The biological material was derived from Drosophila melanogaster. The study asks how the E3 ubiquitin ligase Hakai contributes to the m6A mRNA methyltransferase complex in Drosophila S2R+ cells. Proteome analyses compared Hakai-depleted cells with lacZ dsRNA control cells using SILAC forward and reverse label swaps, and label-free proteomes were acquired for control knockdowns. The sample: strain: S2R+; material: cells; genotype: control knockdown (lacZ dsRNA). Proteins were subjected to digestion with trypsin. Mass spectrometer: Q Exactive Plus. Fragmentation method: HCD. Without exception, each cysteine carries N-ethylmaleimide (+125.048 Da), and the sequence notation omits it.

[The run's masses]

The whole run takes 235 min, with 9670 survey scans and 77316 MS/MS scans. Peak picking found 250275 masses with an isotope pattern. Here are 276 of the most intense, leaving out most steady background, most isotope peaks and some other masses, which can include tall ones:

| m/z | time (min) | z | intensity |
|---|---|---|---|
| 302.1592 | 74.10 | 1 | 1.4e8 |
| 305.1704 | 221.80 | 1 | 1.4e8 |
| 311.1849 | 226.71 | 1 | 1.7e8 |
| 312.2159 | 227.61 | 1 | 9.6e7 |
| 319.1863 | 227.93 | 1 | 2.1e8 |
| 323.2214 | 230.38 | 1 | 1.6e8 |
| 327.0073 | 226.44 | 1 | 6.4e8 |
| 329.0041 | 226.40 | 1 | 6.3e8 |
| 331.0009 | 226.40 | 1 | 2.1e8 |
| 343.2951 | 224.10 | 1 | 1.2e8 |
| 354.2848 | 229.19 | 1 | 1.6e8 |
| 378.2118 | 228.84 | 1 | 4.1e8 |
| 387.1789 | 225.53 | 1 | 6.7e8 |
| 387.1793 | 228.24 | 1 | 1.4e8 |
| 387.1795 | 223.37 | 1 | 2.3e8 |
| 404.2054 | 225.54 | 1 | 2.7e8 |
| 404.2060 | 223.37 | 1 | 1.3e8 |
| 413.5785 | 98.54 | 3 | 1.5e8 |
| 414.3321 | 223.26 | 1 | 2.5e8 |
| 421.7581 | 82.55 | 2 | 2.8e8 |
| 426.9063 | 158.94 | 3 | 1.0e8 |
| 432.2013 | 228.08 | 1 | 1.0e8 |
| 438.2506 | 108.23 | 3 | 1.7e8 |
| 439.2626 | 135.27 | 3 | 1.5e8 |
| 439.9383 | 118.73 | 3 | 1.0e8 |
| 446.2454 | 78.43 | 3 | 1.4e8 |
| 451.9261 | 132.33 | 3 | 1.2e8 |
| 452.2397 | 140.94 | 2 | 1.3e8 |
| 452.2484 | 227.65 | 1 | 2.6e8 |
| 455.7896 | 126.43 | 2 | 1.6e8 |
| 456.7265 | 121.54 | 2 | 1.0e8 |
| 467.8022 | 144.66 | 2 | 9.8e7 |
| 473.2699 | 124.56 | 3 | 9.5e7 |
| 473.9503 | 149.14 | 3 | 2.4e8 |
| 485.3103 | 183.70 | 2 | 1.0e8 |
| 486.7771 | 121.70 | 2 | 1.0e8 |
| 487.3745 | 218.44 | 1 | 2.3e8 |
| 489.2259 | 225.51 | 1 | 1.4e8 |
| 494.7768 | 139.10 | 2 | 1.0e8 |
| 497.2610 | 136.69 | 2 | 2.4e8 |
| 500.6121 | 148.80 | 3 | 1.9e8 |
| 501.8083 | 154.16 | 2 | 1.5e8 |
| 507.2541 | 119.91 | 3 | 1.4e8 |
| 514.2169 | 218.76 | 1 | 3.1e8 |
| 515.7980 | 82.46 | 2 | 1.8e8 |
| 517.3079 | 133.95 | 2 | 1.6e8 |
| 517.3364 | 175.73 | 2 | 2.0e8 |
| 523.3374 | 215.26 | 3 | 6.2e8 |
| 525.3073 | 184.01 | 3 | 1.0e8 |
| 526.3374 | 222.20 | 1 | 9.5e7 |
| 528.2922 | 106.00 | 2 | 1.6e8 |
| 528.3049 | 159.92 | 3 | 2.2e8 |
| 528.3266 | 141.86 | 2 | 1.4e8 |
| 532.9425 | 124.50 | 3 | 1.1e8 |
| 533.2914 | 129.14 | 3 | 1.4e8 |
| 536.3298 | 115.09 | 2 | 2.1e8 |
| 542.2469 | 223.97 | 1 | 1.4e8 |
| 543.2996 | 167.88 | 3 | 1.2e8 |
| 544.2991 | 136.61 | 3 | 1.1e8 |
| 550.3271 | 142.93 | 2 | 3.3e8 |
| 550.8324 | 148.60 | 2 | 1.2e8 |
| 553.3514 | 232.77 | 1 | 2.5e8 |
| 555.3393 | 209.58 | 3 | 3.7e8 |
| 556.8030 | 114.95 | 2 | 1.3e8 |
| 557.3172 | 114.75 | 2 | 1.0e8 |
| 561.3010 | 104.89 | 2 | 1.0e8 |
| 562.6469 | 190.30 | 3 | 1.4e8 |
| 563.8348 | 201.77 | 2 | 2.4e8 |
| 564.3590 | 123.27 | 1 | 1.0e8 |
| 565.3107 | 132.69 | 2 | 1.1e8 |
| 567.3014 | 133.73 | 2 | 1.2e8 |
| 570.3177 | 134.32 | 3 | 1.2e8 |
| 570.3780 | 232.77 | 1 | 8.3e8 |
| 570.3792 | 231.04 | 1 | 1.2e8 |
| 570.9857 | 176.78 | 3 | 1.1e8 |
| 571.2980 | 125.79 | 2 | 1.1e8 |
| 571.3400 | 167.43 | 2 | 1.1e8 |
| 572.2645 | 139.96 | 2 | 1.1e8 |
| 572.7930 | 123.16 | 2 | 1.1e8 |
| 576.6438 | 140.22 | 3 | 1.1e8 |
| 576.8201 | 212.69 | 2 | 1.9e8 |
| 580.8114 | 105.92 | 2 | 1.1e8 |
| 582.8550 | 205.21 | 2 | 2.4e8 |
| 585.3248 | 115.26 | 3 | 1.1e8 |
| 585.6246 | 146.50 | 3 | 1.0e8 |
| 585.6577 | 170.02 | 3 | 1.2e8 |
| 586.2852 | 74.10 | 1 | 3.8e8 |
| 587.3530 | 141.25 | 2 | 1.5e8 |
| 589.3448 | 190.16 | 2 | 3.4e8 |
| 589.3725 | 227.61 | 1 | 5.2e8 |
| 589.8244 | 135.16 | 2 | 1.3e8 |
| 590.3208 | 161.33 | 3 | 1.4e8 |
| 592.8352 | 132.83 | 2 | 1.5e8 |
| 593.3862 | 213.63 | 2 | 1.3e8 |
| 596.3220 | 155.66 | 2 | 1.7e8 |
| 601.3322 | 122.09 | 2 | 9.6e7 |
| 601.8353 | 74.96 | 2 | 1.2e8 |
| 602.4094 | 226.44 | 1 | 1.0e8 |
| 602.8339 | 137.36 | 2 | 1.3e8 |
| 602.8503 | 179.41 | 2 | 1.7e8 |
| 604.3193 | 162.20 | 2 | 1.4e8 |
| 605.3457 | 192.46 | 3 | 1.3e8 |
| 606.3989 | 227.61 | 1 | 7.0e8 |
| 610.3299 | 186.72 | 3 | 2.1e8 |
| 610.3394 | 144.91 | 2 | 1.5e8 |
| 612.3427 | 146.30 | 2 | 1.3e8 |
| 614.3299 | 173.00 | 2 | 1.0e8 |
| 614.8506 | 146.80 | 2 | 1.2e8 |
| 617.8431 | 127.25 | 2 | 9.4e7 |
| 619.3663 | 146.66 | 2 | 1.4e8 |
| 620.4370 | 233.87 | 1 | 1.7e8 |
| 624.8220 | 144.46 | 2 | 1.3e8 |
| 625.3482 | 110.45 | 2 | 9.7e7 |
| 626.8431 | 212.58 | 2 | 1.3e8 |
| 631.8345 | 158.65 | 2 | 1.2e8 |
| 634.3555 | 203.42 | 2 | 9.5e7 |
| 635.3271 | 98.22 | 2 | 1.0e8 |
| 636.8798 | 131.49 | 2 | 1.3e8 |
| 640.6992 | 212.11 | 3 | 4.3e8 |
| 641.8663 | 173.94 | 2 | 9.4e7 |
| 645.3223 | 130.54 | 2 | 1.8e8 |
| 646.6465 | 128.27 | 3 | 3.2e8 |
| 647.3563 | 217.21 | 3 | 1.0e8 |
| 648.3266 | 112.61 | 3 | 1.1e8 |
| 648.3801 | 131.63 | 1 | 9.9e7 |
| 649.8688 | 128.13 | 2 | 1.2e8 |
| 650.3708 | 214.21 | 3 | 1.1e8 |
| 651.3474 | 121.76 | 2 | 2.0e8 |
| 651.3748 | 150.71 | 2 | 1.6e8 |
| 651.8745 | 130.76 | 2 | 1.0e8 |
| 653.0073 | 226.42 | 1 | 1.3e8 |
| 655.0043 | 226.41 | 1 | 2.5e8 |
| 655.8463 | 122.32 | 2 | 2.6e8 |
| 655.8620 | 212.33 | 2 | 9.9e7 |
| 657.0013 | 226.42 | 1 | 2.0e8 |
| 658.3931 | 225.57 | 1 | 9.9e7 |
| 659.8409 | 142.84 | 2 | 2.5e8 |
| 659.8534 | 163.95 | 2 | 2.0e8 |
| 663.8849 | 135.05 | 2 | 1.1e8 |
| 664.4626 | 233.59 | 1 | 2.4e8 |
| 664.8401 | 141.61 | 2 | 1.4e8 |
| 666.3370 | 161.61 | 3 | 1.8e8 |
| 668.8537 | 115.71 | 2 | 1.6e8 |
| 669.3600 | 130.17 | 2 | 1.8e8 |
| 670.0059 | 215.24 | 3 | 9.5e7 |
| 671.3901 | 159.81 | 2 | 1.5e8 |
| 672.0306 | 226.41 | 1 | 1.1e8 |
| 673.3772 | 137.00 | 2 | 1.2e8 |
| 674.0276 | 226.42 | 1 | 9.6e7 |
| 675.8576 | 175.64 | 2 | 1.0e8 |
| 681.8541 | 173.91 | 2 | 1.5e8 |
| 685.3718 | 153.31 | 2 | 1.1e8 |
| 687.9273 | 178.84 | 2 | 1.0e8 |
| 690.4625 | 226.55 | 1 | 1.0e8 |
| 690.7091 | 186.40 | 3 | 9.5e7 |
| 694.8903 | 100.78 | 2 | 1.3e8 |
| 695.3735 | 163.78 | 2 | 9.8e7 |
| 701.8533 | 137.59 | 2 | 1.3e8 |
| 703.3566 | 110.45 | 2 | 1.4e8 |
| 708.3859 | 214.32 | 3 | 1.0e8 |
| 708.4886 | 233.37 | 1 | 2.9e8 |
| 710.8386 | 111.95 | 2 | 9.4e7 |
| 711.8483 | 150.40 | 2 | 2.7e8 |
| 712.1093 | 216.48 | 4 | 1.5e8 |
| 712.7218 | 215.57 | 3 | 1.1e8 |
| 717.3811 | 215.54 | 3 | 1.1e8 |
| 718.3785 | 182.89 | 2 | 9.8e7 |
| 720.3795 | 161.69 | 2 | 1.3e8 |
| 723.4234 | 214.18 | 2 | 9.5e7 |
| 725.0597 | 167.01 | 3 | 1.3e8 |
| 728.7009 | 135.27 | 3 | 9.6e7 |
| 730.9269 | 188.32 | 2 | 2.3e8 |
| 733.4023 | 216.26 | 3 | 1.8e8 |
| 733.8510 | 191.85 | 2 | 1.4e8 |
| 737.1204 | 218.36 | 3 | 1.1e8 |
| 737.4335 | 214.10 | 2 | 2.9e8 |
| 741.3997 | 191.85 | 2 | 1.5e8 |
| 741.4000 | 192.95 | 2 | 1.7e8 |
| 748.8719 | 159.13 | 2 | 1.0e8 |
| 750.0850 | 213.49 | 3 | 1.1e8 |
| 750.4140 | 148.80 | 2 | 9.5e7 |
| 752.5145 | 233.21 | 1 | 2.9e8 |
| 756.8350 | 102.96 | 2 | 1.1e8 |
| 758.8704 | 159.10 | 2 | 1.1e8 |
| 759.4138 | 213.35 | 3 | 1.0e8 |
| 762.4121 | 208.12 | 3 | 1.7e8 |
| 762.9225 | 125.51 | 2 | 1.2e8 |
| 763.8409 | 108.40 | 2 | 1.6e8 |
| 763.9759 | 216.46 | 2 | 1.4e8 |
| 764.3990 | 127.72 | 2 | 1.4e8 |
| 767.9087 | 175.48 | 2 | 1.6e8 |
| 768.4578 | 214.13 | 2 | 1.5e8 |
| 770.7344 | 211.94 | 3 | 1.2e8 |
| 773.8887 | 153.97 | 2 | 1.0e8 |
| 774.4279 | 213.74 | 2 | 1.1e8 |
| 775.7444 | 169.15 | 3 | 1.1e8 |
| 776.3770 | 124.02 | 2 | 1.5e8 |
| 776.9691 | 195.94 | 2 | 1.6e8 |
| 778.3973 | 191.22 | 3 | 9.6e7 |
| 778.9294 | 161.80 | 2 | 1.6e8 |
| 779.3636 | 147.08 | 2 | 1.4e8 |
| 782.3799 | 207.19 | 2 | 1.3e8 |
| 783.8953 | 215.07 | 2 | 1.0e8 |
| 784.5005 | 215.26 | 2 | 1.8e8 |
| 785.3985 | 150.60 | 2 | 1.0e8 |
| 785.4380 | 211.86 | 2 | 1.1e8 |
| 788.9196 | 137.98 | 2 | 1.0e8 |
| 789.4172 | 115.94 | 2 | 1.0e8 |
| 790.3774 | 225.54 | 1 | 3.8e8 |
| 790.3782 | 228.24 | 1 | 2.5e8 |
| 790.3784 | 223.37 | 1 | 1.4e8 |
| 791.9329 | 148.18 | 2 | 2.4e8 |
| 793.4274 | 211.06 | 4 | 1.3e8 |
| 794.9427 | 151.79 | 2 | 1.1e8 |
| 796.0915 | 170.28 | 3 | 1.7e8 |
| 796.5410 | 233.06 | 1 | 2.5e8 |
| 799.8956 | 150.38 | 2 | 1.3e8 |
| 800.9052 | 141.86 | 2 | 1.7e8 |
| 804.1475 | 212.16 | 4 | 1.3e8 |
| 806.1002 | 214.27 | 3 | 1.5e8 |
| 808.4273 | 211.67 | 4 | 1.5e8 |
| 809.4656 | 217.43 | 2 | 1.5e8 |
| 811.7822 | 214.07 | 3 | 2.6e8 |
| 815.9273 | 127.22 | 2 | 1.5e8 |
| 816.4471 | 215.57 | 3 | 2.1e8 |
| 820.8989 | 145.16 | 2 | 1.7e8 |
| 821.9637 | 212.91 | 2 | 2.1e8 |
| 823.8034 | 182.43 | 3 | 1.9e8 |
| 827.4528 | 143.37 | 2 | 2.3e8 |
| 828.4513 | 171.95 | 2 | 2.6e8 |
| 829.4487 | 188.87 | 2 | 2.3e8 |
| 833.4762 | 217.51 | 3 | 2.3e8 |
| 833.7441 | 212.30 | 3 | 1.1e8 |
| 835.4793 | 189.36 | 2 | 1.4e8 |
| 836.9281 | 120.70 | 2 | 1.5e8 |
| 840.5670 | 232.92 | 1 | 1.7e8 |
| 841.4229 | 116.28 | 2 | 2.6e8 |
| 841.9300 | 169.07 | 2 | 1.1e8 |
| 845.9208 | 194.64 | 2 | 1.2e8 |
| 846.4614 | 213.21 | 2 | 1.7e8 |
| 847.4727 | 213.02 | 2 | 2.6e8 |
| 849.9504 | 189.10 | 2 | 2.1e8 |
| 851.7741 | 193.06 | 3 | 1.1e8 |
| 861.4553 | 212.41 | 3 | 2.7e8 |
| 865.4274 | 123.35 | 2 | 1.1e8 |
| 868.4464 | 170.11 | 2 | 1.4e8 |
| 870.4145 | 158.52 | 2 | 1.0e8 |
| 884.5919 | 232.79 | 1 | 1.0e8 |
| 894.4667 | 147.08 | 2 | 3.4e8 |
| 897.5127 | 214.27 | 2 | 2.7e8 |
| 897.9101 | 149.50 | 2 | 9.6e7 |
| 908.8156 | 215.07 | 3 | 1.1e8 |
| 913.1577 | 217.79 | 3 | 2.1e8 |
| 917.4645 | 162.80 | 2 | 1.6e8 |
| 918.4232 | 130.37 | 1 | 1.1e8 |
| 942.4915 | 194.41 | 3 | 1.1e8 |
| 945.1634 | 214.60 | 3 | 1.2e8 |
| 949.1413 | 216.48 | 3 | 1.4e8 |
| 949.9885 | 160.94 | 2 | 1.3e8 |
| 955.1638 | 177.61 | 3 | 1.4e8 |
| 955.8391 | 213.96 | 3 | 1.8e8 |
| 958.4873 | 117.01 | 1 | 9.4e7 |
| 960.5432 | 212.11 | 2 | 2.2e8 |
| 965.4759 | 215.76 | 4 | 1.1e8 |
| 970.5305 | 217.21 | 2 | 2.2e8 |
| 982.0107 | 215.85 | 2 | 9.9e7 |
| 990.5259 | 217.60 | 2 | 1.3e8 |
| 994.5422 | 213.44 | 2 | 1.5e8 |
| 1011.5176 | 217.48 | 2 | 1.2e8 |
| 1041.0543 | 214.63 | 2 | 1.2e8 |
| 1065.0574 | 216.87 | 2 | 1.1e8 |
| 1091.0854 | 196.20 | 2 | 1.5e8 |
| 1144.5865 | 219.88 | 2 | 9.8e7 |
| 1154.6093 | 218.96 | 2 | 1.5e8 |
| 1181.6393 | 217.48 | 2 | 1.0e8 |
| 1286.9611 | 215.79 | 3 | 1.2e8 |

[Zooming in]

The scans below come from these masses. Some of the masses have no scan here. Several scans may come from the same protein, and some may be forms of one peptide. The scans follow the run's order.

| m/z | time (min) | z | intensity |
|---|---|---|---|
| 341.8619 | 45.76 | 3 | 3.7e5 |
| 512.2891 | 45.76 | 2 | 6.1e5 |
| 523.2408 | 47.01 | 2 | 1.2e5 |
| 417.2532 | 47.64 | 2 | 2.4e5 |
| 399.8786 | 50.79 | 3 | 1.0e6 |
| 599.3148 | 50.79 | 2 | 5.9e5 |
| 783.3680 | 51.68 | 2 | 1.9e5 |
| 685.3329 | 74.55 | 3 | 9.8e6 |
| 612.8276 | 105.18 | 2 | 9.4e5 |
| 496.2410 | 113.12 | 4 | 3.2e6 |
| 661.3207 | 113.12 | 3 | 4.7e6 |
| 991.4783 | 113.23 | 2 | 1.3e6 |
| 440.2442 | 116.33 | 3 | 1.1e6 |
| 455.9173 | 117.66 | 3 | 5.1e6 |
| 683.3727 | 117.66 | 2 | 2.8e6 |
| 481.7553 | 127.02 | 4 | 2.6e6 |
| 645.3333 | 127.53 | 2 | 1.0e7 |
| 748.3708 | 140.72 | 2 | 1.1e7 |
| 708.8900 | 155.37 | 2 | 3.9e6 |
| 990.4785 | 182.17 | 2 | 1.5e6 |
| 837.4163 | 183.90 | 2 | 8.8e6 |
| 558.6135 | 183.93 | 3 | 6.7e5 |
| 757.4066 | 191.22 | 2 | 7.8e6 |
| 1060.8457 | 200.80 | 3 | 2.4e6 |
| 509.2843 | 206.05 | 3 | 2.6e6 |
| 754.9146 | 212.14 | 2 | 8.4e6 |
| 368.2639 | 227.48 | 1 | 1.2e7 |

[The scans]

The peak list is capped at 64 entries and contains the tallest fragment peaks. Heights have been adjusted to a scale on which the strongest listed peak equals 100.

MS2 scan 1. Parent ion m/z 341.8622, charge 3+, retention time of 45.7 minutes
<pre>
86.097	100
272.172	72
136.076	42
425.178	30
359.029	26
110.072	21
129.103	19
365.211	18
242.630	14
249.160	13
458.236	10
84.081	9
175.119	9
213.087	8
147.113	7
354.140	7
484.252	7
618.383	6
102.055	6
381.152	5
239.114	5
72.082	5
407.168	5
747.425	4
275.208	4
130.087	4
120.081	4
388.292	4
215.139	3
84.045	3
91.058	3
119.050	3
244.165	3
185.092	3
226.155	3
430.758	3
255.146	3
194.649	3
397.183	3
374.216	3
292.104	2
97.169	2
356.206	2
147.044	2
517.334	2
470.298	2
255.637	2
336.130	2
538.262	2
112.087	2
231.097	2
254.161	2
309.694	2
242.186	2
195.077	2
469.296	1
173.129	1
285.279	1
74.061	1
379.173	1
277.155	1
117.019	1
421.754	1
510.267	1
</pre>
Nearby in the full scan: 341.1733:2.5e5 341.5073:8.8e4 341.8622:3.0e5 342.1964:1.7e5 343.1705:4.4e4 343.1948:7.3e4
What each peak is:
m/z 74.061: y(1)²⁺
m/z 84.045: immonium E-H2O
m/z 84.081: immonium K-NH3
m/z 86.097: immonium L/I
m/z 102.055: immonium E
m/z 129.103: y(1)-H2O
m/z 130.087: y(1)-NH3
m/z 136.076: immonium Y
m/z 147.113: y(1)
m/z 194.649: y(3)²⁺
m/z 213.087: ET-H2O internal
m/z 231.097: ET internal
m/z 242.186: IK internal
m/z 249.160: a(2)
m/z 275.208: y(2)
m/z 277.155: b(2)
m/z 309.694: y(5)²⁺
m/z 365.211: y(6)-H2O²⁺
m/z 374.216: y(6)²⁺
m/z 388.292: y(3)
m/z 421.754: y(7)-H2O²⁺
m/z 430.758: y(7)²⁺
m/z 517.334: y(4)
m/z 618.383: y(5)
m/z 747.425: y(6)
Candidate: YIETEIKK (firm, 99%)
Protein: V-type proton ATPase subunit a (Vha100-2, Q9VE75)
Probable second peptide in the scan: HTDAIPDPR (3+, m/z 341.17): y(1) 175.119, b(2) 239.114, y(2) 272.172, b(3) 354.140, b(4) 425.178, y(4) 484.252, b(5) 538.262

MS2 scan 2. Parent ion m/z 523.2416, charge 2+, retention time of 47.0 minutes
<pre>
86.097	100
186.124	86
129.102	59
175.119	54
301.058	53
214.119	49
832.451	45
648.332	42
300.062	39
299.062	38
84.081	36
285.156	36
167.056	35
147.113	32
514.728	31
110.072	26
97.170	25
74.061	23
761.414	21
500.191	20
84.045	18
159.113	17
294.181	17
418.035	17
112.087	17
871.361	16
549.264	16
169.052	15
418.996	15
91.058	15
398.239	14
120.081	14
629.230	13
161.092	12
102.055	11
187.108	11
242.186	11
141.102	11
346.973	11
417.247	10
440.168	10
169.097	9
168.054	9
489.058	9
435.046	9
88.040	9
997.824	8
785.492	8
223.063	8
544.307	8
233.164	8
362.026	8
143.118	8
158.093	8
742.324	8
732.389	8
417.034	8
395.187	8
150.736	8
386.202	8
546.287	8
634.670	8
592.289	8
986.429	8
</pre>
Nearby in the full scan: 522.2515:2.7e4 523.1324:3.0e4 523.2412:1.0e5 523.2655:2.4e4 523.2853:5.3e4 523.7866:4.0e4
What each peak is:
m/z 84.045: immonium E-H2O
m/z 86.097: immonium L/I
m/z 88.040: immonium D
m/z 102.055: immonium E
m/z 112.087: immonium R-NH3
m/z 158.093: y(1)-NH3
m/z 175.119: y(1)
m/z 417.247: y(3)
m/z 500.191: b(3)
m/z 514.728: precursor-NH3²⁺
m/z 546.287: y(4)
m/z 629.230: b(4)
m/z 742.324: b(5)
m/z 871.361: b(6)
Candidate: RCDELER (good, 90%)
Protein: V-type proton ATPase subunit a (Vha100-2, Q9VE75)
Probable second peptide in the scan: NVAIVGGSGSGK (2+, m/z 523.29): y(1) 147.113, b(2) 214.119, b(3) 285.156, b(4) 398.239, y(7) 549.264, y(8) 648.332, y(9) 761.414, y(10) 832.451

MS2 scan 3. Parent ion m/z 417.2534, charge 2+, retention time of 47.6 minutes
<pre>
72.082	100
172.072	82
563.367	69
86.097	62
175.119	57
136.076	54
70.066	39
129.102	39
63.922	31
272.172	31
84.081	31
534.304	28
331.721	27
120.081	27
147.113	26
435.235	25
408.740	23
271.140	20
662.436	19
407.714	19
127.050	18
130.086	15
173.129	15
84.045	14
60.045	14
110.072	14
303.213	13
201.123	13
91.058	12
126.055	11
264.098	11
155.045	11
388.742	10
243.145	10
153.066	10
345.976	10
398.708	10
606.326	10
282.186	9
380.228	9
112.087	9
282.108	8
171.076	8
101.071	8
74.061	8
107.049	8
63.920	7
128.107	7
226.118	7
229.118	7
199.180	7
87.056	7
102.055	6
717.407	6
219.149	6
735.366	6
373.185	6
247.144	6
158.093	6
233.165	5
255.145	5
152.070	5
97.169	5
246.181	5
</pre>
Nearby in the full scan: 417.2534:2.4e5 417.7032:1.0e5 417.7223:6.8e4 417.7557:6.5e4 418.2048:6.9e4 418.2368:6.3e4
What each peak is:
m/z 72.082: immonium V
m/z 84.081: immonium K-NH3
m/z 86.097: immonium L/I
m/z 87.056: immonium N
m/z 112.087: immonium R-NH3
m/z 120.081: immonium F
m/z 155.045: b(2)-NH3
m/z 158.093: y(1)-NH3
m/z 172.072: b(2)
m/z 175.119: y(1)
m/z 219.149: VF-CO internal
m/z 243.145: a(3)
m/z 247.144: VF internal
m/z 271.140: b(3)
m/z 282.186: y(4)²⁺
m/z 303.213: y(2)
m/z 331.721: y(5)²⁺
m/z 380.228: y(6)-NH3²⁺
m/z 388.742: y(6)²⁺
m/z 408.740: precursor-NH3²⁺
m/z 563.367: y(4)
m/z 662.436: y(5)
Candidate: GNVFLKR (good, 95%)
Protein: V-type proton ATPase subunit a (Vha100-2, Q9VE75)

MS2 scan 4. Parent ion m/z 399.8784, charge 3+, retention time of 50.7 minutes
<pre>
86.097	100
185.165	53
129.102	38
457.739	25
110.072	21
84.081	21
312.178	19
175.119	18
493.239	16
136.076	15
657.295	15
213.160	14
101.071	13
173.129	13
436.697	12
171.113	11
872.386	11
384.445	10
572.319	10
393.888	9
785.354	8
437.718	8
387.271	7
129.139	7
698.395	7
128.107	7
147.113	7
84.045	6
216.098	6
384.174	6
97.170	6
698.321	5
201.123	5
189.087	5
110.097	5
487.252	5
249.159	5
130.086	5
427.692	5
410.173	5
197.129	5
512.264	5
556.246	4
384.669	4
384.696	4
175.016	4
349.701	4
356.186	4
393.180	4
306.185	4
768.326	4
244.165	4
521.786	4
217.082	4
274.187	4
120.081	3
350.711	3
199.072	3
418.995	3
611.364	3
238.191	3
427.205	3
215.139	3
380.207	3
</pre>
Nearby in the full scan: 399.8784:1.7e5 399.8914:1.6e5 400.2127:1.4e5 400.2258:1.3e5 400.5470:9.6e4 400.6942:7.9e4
What each peak is:
m/z 84.045: immonium E-H2O
m/z 86.097: immonium L/I
m/z 101.071: immonium Q
m/z 110.072: immonium H
m/z 173.129: LS-CO internal
m/z 175.119: y(1)
m/z 185.165: a(2)
m/z 201.123: LS internal
m/z 213.160: b(2)
m/z 216.098: SQ internal
m/z 312.178: y(2)
m/z 384.174: y(6)-H2O²⁺
m/z 384.669: y(6)-NH3²⁺
m/z 393.180: y(6)²⁺
m/z 427.205: y(3)
m/z 427.692: y(7)-H2O²⁺
m/z 436.697: y(7)²⁺
m/z 493.239: y(8)²⁺
m/z 512.264: b(9)²⁺
m/z 556.246: y(4)
m/z 657.295: y(5)
m/z 768.326: y(6)-NH3
m/z 785.354: y(6)
m/z 872.386: y(7)
Candidate: LVLSQTEDHR (firm, 99%)
Protein: V-type proton ATPase subunit a (Vha100-2, Q9VE75)

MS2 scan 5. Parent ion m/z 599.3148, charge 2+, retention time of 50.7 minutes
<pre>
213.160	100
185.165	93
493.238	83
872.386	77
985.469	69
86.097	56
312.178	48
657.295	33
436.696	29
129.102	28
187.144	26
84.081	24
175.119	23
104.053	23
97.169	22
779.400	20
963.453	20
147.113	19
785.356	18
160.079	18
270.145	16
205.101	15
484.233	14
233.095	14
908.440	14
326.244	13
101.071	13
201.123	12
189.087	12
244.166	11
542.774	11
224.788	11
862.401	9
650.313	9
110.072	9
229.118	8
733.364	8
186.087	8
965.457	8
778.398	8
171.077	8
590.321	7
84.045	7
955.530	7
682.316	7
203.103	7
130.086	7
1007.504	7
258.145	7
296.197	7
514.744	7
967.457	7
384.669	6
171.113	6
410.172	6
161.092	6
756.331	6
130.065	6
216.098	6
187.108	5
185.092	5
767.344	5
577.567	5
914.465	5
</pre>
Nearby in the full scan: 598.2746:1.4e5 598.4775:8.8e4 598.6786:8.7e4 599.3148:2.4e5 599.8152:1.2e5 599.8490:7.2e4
The same neutral mass as scan 4, in a different charge state and at about the same time. The peaks in common include scan 4's b(2), y(1), y(2), y(5), y(6), y(7), y(7)²⁺ and y(8)²⁺.
What each peak is:
m/z 84.045: immonium E-H2O
m/z 86.097: immonium L/I
m/z 101.071: immonium Q
m/z 110.072: immonium H
m/z 175.119: y(1)
m/z 185.165: a(2)
m/z 201.123: LS internal
m/z 213.160: b(2)
m/z 216.098: SQ internal
m/z 312.178: y(2)
m/z 326.244: b(3)
m/z 384.669: y(6)-NH3²⁺
m/z 436.696: y(7)²⁺
m/z 484.233: y(8)-H2O²⁺
m/z 493.238: y(8)²⁺
m/z 542.774: y(9)²⁺
m/z 657.295: y(5)
m/z 767.344: y(6)-H2O
m/z 785.356: y(6)
m/z 872.386: y(7)
m/z 967.457: y(8)-H2O
m/z 985.469: y(8)
Candidate: LVLSQTEDHR (firm, 99%)
Protein: V-type proton ATPase subunit a (Vha100-2, Q9VE75)

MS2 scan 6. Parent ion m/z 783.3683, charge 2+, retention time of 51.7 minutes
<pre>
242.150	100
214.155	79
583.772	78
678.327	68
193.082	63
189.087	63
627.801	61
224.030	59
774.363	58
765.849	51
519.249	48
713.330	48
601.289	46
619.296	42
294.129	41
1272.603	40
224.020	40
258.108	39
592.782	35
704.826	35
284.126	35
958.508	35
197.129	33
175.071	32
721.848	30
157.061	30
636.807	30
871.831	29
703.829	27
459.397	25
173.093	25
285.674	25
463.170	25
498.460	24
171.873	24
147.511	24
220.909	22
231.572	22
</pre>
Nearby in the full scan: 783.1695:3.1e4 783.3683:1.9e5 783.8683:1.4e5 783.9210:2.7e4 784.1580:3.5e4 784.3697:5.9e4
What each peak is:
m/z 189.087: b(2)
m/z 601.289: y(5)-H2O
m/z 619.296: y(5)
m/z 774.363: precursor-H2O²⁺
Candidate: TSDSQSDLLLDSER (tentative, 45%); else other (tentative, 55%)
Protein: Sh3beta, isoform D (Sh3beta, M9MSK4), if the peptide is right

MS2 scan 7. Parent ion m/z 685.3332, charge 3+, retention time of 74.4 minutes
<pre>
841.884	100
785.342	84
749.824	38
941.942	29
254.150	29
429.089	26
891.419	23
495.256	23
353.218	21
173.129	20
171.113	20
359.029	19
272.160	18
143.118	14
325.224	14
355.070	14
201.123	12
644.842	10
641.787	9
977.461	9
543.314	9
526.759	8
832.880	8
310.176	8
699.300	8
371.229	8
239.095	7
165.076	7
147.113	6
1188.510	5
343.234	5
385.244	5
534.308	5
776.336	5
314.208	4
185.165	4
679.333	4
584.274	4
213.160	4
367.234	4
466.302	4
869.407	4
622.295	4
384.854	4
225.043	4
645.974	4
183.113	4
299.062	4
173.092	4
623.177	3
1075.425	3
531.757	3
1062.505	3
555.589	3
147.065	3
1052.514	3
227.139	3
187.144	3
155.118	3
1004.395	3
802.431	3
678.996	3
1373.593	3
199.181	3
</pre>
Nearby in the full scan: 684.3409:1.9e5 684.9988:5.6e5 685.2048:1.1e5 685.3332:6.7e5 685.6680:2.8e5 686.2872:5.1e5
What each peak is: -
Candidate: unknown

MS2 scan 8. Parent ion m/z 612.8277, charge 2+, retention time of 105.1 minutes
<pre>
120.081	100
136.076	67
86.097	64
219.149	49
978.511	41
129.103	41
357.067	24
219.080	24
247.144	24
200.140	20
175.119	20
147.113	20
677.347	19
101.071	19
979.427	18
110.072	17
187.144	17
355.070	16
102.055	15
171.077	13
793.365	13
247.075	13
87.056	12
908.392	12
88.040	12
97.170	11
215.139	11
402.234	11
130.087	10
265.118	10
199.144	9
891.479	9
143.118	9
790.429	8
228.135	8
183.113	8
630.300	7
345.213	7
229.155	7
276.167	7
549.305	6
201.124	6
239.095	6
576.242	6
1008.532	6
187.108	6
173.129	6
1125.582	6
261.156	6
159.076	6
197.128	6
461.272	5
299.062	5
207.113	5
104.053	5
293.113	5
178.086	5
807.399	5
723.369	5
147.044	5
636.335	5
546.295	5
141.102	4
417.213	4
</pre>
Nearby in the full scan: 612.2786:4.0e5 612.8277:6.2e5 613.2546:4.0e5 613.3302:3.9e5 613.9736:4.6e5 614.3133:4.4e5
What each peak is:
m/z 86.097: immonium L/I
m/z 87.056: immonium N
m/z 102.055: immonium E
m/z 120.081: immonium F
m/z 129.103: y(1)-H2O
m/z 130.087: y(1)-NH3
m/z 147.113: y(1)
m/z 219.149: a(2)
m/z 247.144: b(2)
m/z 261.156: y(2)
m/z 417.213: b(4)-H2O
m/z 461.272: y(4)
m/z 677.347: y(6)
m/z 790.429: y(7)
m/z 891.479: y(8)
m/z 978.511: y(9)
m/z 1125.582: y(10)
Candidate: VFSTISESLNK (firm, 99%)
Protein: SD06427p (CG9799, Q960D6)
Probable second peptide in the scan: NLQDGYQHM(ox)LHYRHDDGSFSSFGPTK (5+, m/z 611.48): b(2) 228.135, y(3) 345.213, y(4) 402.234, y(5) 549.305, y(6) 636.335, y(7) 723.369

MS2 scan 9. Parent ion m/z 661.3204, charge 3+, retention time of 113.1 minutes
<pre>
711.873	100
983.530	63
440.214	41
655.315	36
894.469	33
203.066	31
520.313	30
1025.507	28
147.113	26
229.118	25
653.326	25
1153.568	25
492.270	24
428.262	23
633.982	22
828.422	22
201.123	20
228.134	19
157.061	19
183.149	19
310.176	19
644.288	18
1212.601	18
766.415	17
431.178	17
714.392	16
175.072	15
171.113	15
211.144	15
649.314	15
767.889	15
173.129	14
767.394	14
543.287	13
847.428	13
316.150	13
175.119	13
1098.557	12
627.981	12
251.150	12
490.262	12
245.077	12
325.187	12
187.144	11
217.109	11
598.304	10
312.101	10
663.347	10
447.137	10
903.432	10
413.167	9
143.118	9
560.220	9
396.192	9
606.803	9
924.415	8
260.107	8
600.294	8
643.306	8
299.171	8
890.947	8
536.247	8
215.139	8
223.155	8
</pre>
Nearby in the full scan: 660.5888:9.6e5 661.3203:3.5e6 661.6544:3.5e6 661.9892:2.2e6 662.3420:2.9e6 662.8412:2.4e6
What each peak is:
m/z 147.113: y(1)
m/z 175.072: a(2)
m/z 183.149: PL-CO internal
m/z 201.123: DL-CO internal
m/z 203.066: b(2)
m/z 211.144: PL internal
m/z 228.134: LN internal
m/z 229.118: DL internal
m/z 245.077: DE internal
m/z 310.176: y(2)
m/z 316.150: b(3)
m/z 325.187: PLN internal
m/z 413.167: b(4)-H2O
m/z 431.178: b(4)
m/z 440.214: PLND internal
m/z 492.270: y(9)²⁺
m/z 520.313: y(4)
m/z 560.220: b(5)
m/z 606.803: y(11)²⁺
m/z 655.315: precursor-H2O³⁺
m/z 663.347: y(12)²⁺
m/z 711.873: y(13)²⁺
m/z 714.392: y(6)
m/z 767.394: y(14)-H2O²⁺
m/z 767.889: y(14)-H2O²⁺ 13C
m/z 983.530: y(9)
m/z 1098.557: y(10)
m/z 1212.601: y(11)
Candidate: SDLDEPLNDPATGHPIYK (firm, 99%)
Protein: V-type proton ATPase subunit a (Vha100-2, Q9VE75)

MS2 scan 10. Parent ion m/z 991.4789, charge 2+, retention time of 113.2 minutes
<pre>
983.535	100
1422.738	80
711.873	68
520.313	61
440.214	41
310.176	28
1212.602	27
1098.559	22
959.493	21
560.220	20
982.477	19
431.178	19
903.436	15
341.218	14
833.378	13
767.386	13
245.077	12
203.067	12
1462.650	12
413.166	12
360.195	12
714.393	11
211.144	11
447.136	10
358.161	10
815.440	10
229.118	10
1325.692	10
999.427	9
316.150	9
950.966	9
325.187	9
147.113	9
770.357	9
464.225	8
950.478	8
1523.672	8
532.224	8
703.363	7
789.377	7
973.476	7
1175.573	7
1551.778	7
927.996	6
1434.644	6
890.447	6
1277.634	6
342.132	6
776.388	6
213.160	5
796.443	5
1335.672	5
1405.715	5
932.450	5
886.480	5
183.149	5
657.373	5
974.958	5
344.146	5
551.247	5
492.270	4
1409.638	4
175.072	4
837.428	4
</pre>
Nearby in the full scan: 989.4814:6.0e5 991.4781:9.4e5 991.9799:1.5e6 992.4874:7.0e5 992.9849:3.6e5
Same neutral mass as scan 9, at another charge and at about the same time. The peaks in common include that scan's y(2), y(4), y(6), y(9), y(9)²⁺, y(10), y(11) and y(13)²⁺.
What each peak is:
m/z 147.113: y(1)
m/z 175.072: a(2)
m/z 183.149: PL-CO internal
m/z 203.067: b(2)
m/z 211.144: PL internal
m/z 229.118: DL internal
m/z 245.077: DE internal
m/z 310.176: y(2)
m/z 316.150: b(3)
m/z 325.187: PLN internal
m/z 342.132: DEP internal
m/z 344.146: DLD internal
m/z 358.161: LDE internal
m/z 413.166: b(4)-H2O
m/z 431.178: b(4)
m/z 440.214: PLND internal
m/z 464.225: PATGH internal
m/z 492.270: y(9)²⁺
m/z 520.313: y(4)
m/z 532.224: a(5)
m/z 560.220: b(5)
m/z 657.373: y(5)
m/z 703.363: y(13)-NH3²⁺
m/z 711.873: y(13)²⁺
m/z 714.393: y(6)
m/z 767.386: y(14)-H2O²⁺
m/z 770.357: b(7)
m/z 776.388: y(14)²⁺
m/z 815.440: y(7)
m/z 886.480: y(8)
m/z 890.447: y(16)²⁺
m/z 982.477: precursor-H2O²⁺
m/z 983.535: y(9)
m/z 999.427: b(9)
m/z 1098.559: y(10)
m/z 1212.602: y(11)
m/z 1325.692: y(12)
m/z 1405.715: y(13)-NH3
m/z 1422.738: y(13)
m/z 1434.644: a(14)
m/z 1462.650: b(14)
m/z 1551.778: y(14)
Candidate: SDLDEPLNDPATGHPIYK (firm, 99%)
Protein: V-type proton ATPase subunit a (Vha100-2, Q9VE75)

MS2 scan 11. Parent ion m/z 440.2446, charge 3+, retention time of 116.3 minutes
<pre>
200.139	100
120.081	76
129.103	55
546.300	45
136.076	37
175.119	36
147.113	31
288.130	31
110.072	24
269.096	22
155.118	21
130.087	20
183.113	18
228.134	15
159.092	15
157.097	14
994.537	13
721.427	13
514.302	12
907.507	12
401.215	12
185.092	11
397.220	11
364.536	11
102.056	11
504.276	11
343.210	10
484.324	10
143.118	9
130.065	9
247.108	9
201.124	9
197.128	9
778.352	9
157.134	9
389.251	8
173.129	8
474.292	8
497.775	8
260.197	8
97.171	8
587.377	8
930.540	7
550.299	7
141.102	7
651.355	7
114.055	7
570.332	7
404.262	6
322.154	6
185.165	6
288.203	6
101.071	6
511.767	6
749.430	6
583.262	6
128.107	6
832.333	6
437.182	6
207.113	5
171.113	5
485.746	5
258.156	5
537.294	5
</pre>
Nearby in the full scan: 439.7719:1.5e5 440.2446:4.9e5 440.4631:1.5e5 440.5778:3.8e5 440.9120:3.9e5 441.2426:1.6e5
What each peak is:
m/z 129.103: y(1)-H2O
m/z 130.087: y(1)-NH3
m/z 147.113: y(1)
m/z 159.092: immonium W
m/z 200.139: a(2)
m/z 228.134: b(2)
m/z 364.536: y(9)³⁺
m/z 497.775: y(8)²⁺
m/z 514.302: y(9)-CH4SO²⁺
m/z 537.294: y(9)-H2O²⁺
m/z 546.300: y(9)²⁺
m/z 721.427: y(6)
m/z 907.507: y(7)
m/z 930.540: y(8)-CH4SO
m/z 994.537: y(8)
Candidate: NLPSWSIM(ox)VKK (firm, 99%)
Protein: V-type proton ATPase subunit a (Vha100-2, Q9VE75)

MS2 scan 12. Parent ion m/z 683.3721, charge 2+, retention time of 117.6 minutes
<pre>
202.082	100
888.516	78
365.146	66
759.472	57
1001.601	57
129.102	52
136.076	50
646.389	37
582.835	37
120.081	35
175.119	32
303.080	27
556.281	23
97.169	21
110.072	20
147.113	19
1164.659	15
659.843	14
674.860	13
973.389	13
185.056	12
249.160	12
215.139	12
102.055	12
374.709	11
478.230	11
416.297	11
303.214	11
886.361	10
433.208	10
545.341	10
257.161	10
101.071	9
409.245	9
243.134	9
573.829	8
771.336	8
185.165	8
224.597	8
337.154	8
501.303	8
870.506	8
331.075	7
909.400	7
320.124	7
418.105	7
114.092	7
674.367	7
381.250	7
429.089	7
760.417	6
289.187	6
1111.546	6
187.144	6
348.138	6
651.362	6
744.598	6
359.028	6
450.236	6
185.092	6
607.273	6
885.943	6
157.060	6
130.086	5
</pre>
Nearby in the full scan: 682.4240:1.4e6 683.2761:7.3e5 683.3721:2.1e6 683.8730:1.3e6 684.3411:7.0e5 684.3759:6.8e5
What each peak is:
m/z 102.055: immonium E
m/z 129.102: y(1)-H2O
m/z 130.086: y(1)-NH3
m/z 136.076: immonium Y
m/z 147.113: y(1)
m/z 185.056: b(2)-NH3
m/z 187.144: LT-CO internal
m/z 202.082: b(2)
m/z 215.139: LT internal
m/z 243.134: LE internal
m/z 303.214: y(2)
m/z 337.154: a(3)
m/z 365.146: b(3)
m/z 416.297: y(3)
m/z 450.236: a(4)
m/z 478.230: b(4)
m/z 501.303: y(8)²⁺
m/z 545.341: y(4)
m/z 573.829: y(9)-H2O²⁺
m/z 582.835: y(9)²⁺
m/z 607.273: b(5)
m/z 646.389: y(5)
m/z 674.367: precursor-H2O²⁺
m/z 674.860: precursor-NH3²⁺
m/z 759.472: y(6)
m/z 870.506: y(7)-H2O
m/z 888.516: y(7)
m/z 1001.601: y(8)
m/z 1164.659: y(9)
Candidate: SNYLELTELRK (firm, 99%)
Protein: V-type proton ATPase subunit a (Vha100-2, Q9VE75)

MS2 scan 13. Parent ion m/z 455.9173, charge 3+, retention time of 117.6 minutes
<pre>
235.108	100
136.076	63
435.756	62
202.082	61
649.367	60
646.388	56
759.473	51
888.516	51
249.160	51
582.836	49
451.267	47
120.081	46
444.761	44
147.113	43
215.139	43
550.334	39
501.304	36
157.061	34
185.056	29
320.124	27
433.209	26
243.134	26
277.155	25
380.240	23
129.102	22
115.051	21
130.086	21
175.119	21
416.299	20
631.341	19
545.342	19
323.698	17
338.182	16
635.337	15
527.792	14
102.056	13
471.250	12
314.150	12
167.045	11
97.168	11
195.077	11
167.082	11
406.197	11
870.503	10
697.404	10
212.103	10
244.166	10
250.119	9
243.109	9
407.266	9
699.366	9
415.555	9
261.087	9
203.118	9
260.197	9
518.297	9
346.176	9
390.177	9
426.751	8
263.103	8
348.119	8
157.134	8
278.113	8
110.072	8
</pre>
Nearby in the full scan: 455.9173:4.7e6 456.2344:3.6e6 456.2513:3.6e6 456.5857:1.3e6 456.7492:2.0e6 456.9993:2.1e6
The same neutral mass as scan 12, at another charge and at about the same time. The peaks in common include scan 12's y(1), y(3), y(4), y(5), y(6), y(7), y(8)²⁺ and y(9)²⁺.
What each peak is:
m/z 102.056: immonium E
m/z 129.102: y(1)-H2O
m/z 130.086: y(1)-NH3
m/z 136.076: immonium Y
m/z 147.113: y(1)
m/z 185.056: b(2)-NH3
m/z 202.082: b(2)
m/z 215.139: LT internal
m/z 243.134: LE internal
m/z 249.160: YL-CO internal
m/z 250.119: NY-CO internal
m/z 277.155: YL internal
m/z 278.113: NY internal
m/z 323.698: y(5)²⁺
m/z 348.119: b(3)-NH3
m/z 380.240: y(6)²⁺
m/z 406.197: YLE internal
m/z 416.299: y(3)
m/z 435.756: y(7)-H2O²⁺
m/z 444.761: y(7)²⁺
m/z 501.304: y(8)²⁺
m/z 545.342: y(4)
m/z 582.836: y(9)²⁺
m/z 631.341: y(10)-NH3²⁺
m/z 646.388: y(5)
m/z 759.473: y(6)
m/z 870.503: y(7)-H2O
m/z 888.516: y(7)
Candidate: SNYLELTELRK (firm, 99%)
Protein: V-type proton ATPase subunit a (Vha100-2, Q9VE75)

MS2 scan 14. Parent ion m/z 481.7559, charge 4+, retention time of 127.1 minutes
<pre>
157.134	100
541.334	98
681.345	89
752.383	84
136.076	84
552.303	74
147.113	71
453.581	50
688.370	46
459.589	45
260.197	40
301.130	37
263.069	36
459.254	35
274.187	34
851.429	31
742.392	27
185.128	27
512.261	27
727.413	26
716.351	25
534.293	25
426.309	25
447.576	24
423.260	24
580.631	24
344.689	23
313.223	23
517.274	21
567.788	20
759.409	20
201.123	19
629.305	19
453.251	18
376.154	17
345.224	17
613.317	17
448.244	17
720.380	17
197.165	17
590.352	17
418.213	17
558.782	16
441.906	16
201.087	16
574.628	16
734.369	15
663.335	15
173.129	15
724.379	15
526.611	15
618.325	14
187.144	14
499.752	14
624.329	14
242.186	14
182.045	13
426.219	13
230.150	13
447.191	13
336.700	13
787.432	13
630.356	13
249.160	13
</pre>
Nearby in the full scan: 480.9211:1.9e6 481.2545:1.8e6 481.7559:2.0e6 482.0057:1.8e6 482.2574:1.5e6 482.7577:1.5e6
What each peak is:
m/z 136.076: immonium Y
m/z 147.113: y(1)
m/z 157.134: a(2)
m/z 185.128: b(2)
m/z 426.219: y(7)²⁺
m/z 499.752: y(8)²⁺
m/z 580.631: y(14)³⁺
m/z 590.352: y(5)
m/z 613.317: y(10)²⁺
m/z 618.325: y(15)³⁺
m/z 720.380: y(12)²⁺
m/z 787.432: y(7)-CH4SO
m/z 851.429: y(7)
Candidate: AIYHTLNLFNM(ox)DVTKK (firm, 99%)
Protein: V-type proton ATPase subunit a (Vha100-2, Q9VE75)
Probable second peptide in the scan: KLAIDM(ox)AEEYLK (3+, m/z 480.59): b(2) 242.186, y(2) 260.197, b(3) 313.223, y(3) 423.260, b(4) 426.309, b(5) 541.334, y(4) 552.303, y(5) 681.345, b(6) 688.370, y(6) 752.383, b(7) 759.409

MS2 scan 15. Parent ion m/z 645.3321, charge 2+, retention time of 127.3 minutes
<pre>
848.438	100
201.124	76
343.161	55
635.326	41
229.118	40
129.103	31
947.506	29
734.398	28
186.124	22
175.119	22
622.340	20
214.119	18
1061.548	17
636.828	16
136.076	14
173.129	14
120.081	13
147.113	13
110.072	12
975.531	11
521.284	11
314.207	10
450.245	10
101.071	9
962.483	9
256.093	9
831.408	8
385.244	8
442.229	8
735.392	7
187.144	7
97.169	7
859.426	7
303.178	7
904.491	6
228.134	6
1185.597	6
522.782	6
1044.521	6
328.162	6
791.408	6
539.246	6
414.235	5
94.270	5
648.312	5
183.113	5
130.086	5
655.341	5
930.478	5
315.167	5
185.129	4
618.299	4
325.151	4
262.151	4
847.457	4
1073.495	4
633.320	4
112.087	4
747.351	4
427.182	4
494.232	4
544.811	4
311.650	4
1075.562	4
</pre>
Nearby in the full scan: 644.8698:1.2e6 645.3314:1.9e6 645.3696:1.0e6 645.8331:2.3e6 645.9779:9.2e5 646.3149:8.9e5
What each peak is:
m/z 101.071: immonium Q
m/z 112.087: immonium R-NH3
m/z 120.081: immonium F
m/z 175.119: y(1)
m/z 186.124: NV-CO internal
m/z 201.124: a(2)
m/z 214.119: NV internal
m/z 228.134: LN internal
m/z 229.118: b(2)
m/z 303.178: y(2)
m/z 315.167: a(3)
m/z 325.151: b(3)-H2O
m/z 328.162: NVN internal
m/z 343.161: b(3)
m/z 414.235: a(4)
m/z 442.229: b(4)
m/z 450.245: y(3)
m/z 521.284: y(4)
m/z 539.246: b(5)-NH3
m/z 618.299: y(5)-NH3
m/z 635.326: y(5)
m/z 655.341: b(6)
m/z 734.398: y(6)
m/z 831.408: y(7)-NH3
m/z 848.438: y(7)
m/z 930.478: y(8)-NH3
m/z 947.506: y(8)
m/z 1044.521: y(9)-NH3
m/z 1061.548: y(9)
Candidate: DLNVNVNAFQR (firm, 99%)
Protein: V-type proton ATPase subunit a (Vha100-2, Q9VE75)

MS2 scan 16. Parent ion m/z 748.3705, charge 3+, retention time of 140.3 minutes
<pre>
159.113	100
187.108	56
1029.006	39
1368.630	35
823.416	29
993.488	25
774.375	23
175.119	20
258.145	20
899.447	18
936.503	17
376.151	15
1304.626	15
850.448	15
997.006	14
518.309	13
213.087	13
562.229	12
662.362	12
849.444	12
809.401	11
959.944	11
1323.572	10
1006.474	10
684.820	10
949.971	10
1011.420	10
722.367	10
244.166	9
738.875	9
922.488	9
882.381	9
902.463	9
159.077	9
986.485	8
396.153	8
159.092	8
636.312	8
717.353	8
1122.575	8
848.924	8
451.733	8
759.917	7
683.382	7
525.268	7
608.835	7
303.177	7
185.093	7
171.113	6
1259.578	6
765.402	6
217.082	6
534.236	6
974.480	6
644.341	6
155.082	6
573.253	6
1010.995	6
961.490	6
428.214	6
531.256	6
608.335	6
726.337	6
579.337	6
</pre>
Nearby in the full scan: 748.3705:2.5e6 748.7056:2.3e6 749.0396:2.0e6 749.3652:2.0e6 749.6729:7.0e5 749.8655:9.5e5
What each peak is: -
Candidate: no reliable match
A peptide near this m/z would explain some peaks: TDLNELM(ox)GSPFVR (2+, m/z 747.87): y(1) 175.119, b(2) 217.082, y(4) 518.309, b(5) 573.253, y(6) 662.362, y(7) 809.401, y(8) 922.488

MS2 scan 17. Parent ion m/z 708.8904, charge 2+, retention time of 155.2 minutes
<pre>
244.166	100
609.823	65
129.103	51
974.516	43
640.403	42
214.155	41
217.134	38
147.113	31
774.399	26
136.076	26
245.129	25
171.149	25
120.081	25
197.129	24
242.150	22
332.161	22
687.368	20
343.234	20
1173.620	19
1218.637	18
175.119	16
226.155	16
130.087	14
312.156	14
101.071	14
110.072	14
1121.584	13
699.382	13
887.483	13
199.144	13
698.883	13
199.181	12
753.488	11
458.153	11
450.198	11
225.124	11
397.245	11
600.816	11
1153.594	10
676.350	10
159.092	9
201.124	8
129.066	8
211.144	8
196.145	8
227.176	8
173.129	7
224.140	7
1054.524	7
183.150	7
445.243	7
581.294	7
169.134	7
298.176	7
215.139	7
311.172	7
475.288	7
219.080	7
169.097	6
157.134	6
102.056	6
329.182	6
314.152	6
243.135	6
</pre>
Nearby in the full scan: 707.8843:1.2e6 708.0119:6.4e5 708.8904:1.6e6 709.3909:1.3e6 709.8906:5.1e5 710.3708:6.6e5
What each peak is:
m/z 101.071: immonium Q
m/z 120.081: immonium F
m/z 129.103: y(1)-H2O
m/z 130.087: y(1)-NH3
m/z 147.113: y(1)
m/z 171.149: a(2)
m/z 199.144: b(2)
m/z 298.176: LSP internal
m/z 311.172: SLQ-H2O internal
m/z 314.152: PFS-H2O internal
m/z 329.182: SLQ internal
m/z 332.161: PFS internal
m/z 445.243: PFSL internal
m/z 475.288: y(4)
m/z 600.816: y(11)-H2O²⁺
m/z 609.823: y(11)²⁺
m/z 687.368: y(6)
m/z 774.399: y(7)
m/z 887.483: y(8)
m/z 974.516: y(9)
m/z 1121.584: y(10)
m/z 1218.637: y(11)
Candidate: VVPFSLSPDSLQK (firm, 99%)
Protein: Vacuolar protein sorting-associated protein 26C (DSCR3, Q9VPC3)

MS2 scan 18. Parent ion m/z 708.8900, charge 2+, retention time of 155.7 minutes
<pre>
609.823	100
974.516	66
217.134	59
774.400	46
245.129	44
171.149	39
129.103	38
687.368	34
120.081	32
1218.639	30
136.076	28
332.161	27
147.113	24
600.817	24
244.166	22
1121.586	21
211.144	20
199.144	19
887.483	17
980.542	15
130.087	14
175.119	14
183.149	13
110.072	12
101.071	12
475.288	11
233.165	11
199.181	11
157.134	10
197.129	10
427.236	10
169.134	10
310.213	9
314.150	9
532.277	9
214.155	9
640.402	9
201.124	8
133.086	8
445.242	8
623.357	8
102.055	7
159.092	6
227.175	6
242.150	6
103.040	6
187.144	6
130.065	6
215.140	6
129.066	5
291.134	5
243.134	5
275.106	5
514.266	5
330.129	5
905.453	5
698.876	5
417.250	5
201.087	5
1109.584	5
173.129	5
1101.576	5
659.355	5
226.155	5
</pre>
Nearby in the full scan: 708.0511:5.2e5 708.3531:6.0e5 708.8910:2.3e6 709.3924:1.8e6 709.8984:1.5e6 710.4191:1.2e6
Same precursor as scan 17 and at about the same time. The peaks in common include scan 17's y(4), y(6), y(7), y(8), y(9), y(10), y(11) and y(11)²⁺.
What each peak is:
m/z 101.071: immonium Q
m/z 120.081: immonium F
m/z 129.103: y(1)-H2O
m/z 130.087: y(1)-NH3
m/z 147.113: y(1)
m/z 169.134: VP-CO internal
m/z 171.149: a(2)
m/z 173.129: SL-CO internal
m/z 197.129: VP internal
m/z 199.144: b(2)
m/z 201.124: SL internal
m/z 214.155: LQ-CO internal
m/z 217.134: PF-CO internal
m/z 242.150: LQ internal
m/z 245.129: PF internal
m/z 314.150: PFS-H2O internal
m/z 332.161: PFS internal
m/z 445.242: PFSL internal
m/z 475.288: y(4)
m/z 532.277: PFSLS internal
m/z 600.817: y(11)-H2O²⁺
m/z 609.823: y(11)²⁺
m/z 659.355: y(12)²⁺
m/z 687.368: y(6)
m/z 774.400: y(7)
m/z 887.483: y(8)
m/z 974.516: y(9)
m/z 1121.586: y(10)
m/z 1218.639: y(11)
Candidate: VVPFSLSPDSLQK (firm, 99%)
Protein: Vacuolar protein sorting-associated protein 26C (DSCR3, Q9VPC3)

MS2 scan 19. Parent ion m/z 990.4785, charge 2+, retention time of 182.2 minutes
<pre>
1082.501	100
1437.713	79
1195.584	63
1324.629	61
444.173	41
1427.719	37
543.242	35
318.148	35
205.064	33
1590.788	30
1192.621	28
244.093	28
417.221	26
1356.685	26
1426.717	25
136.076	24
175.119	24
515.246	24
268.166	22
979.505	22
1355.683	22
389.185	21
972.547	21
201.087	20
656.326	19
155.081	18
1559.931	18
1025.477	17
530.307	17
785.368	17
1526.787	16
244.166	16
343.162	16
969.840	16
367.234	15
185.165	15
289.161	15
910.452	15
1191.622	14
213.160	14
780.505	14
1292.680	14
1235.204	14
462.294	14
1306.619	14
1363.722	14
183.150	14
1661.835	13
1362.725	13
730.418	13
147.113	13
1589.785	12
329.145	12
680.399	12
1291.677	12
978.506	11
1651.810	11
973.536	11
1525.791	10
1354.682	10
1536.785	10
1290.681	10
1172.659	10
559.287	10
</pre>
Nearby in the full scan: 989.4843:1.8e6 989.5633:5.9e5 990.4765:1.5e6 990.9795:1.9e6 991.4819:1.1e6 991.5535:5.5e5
What each peak is: -
Candidate: no peptide assigned
A peptide near this m/z would explain some peaks: GM(ox)LAYAYNVTM(ox)SLIQNR (2+, m/z 988.98): y(1) 175.119, b(2) 205.064, y(2) 289.161, b(3) 318.148, b(4) 389.185, y(3) 417.221, y(4) 530.307, y(6) 730.418, y(8) 978.506, y(10) 1191.622, y(11) 1354.682

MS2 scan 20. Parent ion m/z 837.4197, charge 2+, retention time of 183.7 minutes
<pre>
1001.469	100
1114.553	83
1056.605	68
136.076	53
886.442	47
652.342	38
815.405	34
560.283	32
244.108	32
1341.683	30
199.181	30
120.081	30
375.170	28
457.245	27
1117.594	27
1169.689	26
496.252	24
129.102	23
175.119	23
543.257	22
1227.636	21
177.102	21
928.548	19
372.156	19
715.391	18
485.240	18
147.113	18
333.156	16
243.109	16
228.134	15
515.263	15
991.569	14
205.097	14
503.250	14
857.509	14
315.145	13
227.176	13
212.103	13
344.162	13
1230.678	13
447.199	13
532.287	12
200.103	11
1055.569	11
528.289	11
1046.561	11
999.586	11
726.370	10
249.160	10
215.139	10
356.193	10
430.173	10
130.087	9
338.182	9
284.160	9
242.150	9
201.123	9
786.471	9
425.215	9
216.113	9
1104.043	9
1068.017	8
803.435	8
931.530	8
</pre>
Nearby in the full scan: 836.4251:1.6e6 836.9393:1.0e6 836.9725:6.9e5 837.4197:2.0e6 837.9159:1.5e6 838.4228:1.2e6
What each peak is:
m/z 120.081: immonium F
m/z 136.076: immonium Y
m/z 175.119: y(1)
m/z 177.102: a(2)
m/z 199.181: LI-CO internal
m/z 205.097: b(2)
m/z 227.176: LI internal
m/z 228.134: NL internal
m/z 243.109: QN internal
m/z 315.145: b(3)-H2O
m/z 333.156: b(3)
m/z 338.182: y(2)
m/z 356.193: QNL internal
m/z 425.215: y(3)
m/z 430.173: b(4)-NH3
m/z 447.199: b(4)
m/z 496.252: y(4)
m/z 532.287: a(5)
m/z 543.257: b(5)-NH3
m/z 560.283: b(5)
m/z 652.342: y(6)
m/z 726.370: y(13)-H2O²⁺
m/z 815.405: y(7)
m/z 886.442: y(8)
m/z 1001.469: y(9)
m/z 1114.553: y(10)
m/z 1227.636: y(11)
m/z 1341.683: y(12)
Candidate: GFQNLIDAYGVASYR (firm, 99%)
Protein: V-type proton ATPase subunit a (Vha100-2, Q9VE75)
Probable second peptide in the scan: EPYLIGAAATGTLLGPK (2+, m/z 836.47): y(1) 147.113, b(4) 503.250, y(8) 786.471, y(9) 857.509, y(10) 928.548, y(11) 999.586, y(12) 1056.605, y(13) 1169.689

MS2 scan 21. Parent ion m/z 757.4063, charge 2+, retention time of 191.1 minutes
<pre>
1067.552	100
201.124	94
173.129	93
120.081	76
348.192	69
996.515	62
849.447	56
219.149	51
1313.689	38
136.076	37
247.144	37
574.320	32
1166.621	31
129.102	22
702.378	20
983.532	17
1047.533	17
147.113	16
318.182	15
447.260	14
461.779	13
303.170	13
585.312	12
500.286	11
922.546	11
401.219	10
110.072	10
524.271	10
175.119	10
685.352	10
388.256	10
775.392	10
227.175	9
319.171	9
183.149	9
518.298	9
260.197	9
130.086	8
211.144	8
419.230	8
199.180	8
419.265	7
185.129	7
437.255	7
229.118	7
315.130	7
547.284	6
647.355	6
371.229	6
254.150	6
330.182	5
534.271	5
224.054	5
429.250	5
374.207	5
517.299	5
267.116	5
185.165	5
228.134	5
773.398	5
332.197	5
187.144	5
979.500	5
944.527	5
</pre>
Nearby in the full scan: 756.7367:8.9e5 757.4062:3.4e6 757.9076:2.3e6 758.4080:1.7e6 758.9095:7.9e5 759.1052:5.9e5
What each peak is:
m/z 120.081: immonium F
m/z 129.102: y(1)-H2O
m/z 130.086: y(1)-NH3
m/z 147.113: y(1)
m/z 173.129: a(2)
m/z 201.124: b(2)
m/z 219.149: VF-CO internal
m/z 247.144: VF internal
m/z 260.197: y(2)
m/z 315.130: QGE internal
m/z 318.182: FVA internal
m/z 330.182: b(3)-H2O
m/z 348.192: b(3)
m/z 371.229: y(3)-NH3
m/z 388.256: y(3)
m/z 419.265: a(4)
m/z 429.250: b(4)-H2O
m/z 447.260: b(4)
m/z 500.286: b(5)-H2O
m/z 517.299: y(4)
m/z 518.298: b(5)
m/z 574.320: y(5)
m/z 647.355: b(6)-H2O
m/z 685.352: y(6)-NH3
m/z 702.378: y(6)
m/z 849.447: y(7)
m/z 979.500: b(9)-H2O
m/z 996.515: y(8)
m/z 1067.552: y(9)
m/z 1166.621: y(10)
m/z 1313.689: y(11)
Candidate: TVFVAFFQGEQLK (firm, 99%)
Protein: V-type proton ATPase subunit a (Vha100-2, Q9VE75)

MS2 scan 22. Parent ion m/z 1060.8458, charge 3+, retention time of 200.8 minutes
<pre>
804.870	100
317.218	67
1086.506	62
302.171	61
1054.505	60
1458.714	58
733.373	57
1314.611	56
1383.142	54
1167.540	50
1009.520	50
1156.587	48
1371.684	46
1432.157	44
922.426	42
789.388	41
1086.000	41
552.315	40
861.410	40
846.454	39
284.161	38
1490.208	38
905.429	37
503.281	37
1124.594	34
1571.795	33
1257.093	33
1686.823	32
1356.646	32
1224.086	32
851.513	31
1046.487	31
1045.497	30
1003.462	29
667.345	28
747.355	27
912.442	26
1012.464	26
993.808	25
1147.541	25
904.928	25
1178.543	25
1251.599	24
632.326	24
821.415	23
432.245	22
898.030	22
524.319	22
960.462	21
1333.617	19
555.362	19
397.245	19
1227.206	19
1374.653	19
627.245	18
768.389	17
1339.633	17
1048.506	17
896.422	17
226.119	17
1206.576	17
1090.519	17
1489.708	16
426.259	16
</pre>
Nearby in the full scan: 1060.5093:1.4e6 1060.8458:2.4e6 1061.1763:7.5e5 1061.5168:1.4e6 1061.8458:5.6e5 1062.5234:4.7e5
What each peak is: -
Candidate: unassigned

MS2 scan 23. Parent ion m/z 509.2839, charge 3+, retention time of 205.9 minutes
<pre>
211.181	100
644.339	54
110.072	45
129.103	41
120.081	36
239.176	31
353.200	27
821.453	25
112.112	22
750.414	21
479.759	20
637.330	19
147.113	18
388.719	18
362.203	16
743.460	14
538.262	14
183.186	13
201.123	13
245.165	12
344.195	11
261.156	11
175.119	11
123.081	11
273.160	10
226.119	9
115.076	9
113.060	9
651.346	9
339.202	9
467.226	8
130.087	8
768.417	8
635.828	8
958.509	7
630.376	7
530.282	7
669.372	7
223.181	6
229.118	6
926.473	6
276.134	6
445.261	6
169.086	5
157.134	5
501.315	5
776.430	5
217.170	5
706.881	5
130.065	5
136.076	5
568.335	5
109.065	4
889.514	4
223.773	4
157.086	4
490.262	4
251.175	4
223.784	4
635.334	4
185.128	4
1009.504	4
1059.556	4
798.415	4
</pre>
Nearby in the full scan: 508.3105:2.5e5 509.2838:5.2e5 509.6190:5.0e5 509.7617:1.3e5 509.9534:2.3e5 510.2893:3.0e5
What each peak is: -
Candidate: none found

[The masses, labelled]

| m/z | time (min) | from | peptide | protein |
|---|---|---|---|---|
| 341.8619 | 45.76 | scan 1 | YIETEIKK | Vha100-2 |
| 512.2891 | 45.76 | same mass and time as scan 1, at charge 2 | YIETEIKK | Vha100-2 |
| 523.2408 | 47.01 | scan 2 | RCDELER | Vha100-2 |
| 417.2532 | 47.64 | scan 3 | GNVFLKR | Vha100-2 |
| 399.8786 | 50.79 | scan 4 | LVLSQTEDHR | Vha100-2 |
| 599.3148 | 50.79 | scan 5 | LVLSQTEDHR | Vha100-2 |
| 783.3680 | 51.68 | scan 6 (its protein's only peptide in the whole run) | TSDSQSDLLLDSER (only a guess) | Sh3beta, if the peptide is right (rests on one peptide) |
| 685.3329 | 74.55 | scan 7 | unassigned | - |
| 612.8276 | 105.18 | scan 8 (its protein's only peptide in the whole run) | VFSTISESLNK | SD06427p (Q960D6) (rests on one peptide) |
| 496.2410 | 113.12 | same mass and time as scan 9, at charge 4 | SDLDEPLNDPATGHPIYK | Vha100-2 |
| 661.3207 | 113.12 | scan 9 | SDLDEPLNDPATGHPIYK | Vha100-2 |
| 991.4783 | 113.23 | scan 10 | SDLDEPLNDPATGHPIYK | Vha100-2 |
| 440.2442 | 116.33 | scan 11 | NLPSWSIM(ox)VKK | Vha100-2 |
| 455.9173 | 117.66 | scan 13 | SNYLELTELRK | Vha100-2 |
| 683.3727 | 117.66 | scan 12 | SNYLELTELRK | Vha100-2 |
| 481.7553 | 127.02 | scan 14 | AIYHTLNLFNM(ox)DVTKK | Vha100-2 |
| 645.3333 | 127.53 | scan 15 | DLNVNVNAFQR | Vha100-2 |
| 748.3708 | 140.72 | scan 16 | unassigned | - |
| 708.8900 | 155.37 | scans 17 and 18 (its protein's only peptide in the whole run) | VVPFSLSPDSLQK | DSCR3 (rests on one peptide) |
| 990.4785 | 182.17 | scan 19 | unassigned | - |
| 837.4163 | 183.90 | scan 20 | GFQNLIDAYGVASYR | Vha100-2 |
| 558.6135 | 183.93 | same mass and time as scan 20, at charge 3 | GFQNLIDAYGVASYR | Vha100-2 |
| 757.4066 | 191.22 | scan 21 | TVFVAFFQGEQLK | Vha100-2 |
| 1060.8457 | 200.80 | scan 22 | unassigned | - |
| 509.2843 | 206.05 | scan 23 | unassigned | - |
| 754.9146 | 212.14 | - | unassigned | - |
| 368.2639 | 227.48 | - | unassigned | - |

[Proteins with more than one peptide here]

- Scans 1, 2, 3, 4, 5, 9, 10, 11, 12, 13, 14, 15, 20 and 21: 11 peptides of V-type proton ATPase subunit a (Vha100-2, Q9VE75). These scans cover residues 39-49, 57-63, 67-74, 121-131, 193-230, 270-279, 289-299, 302-317 and 373-387 of its 834 residues.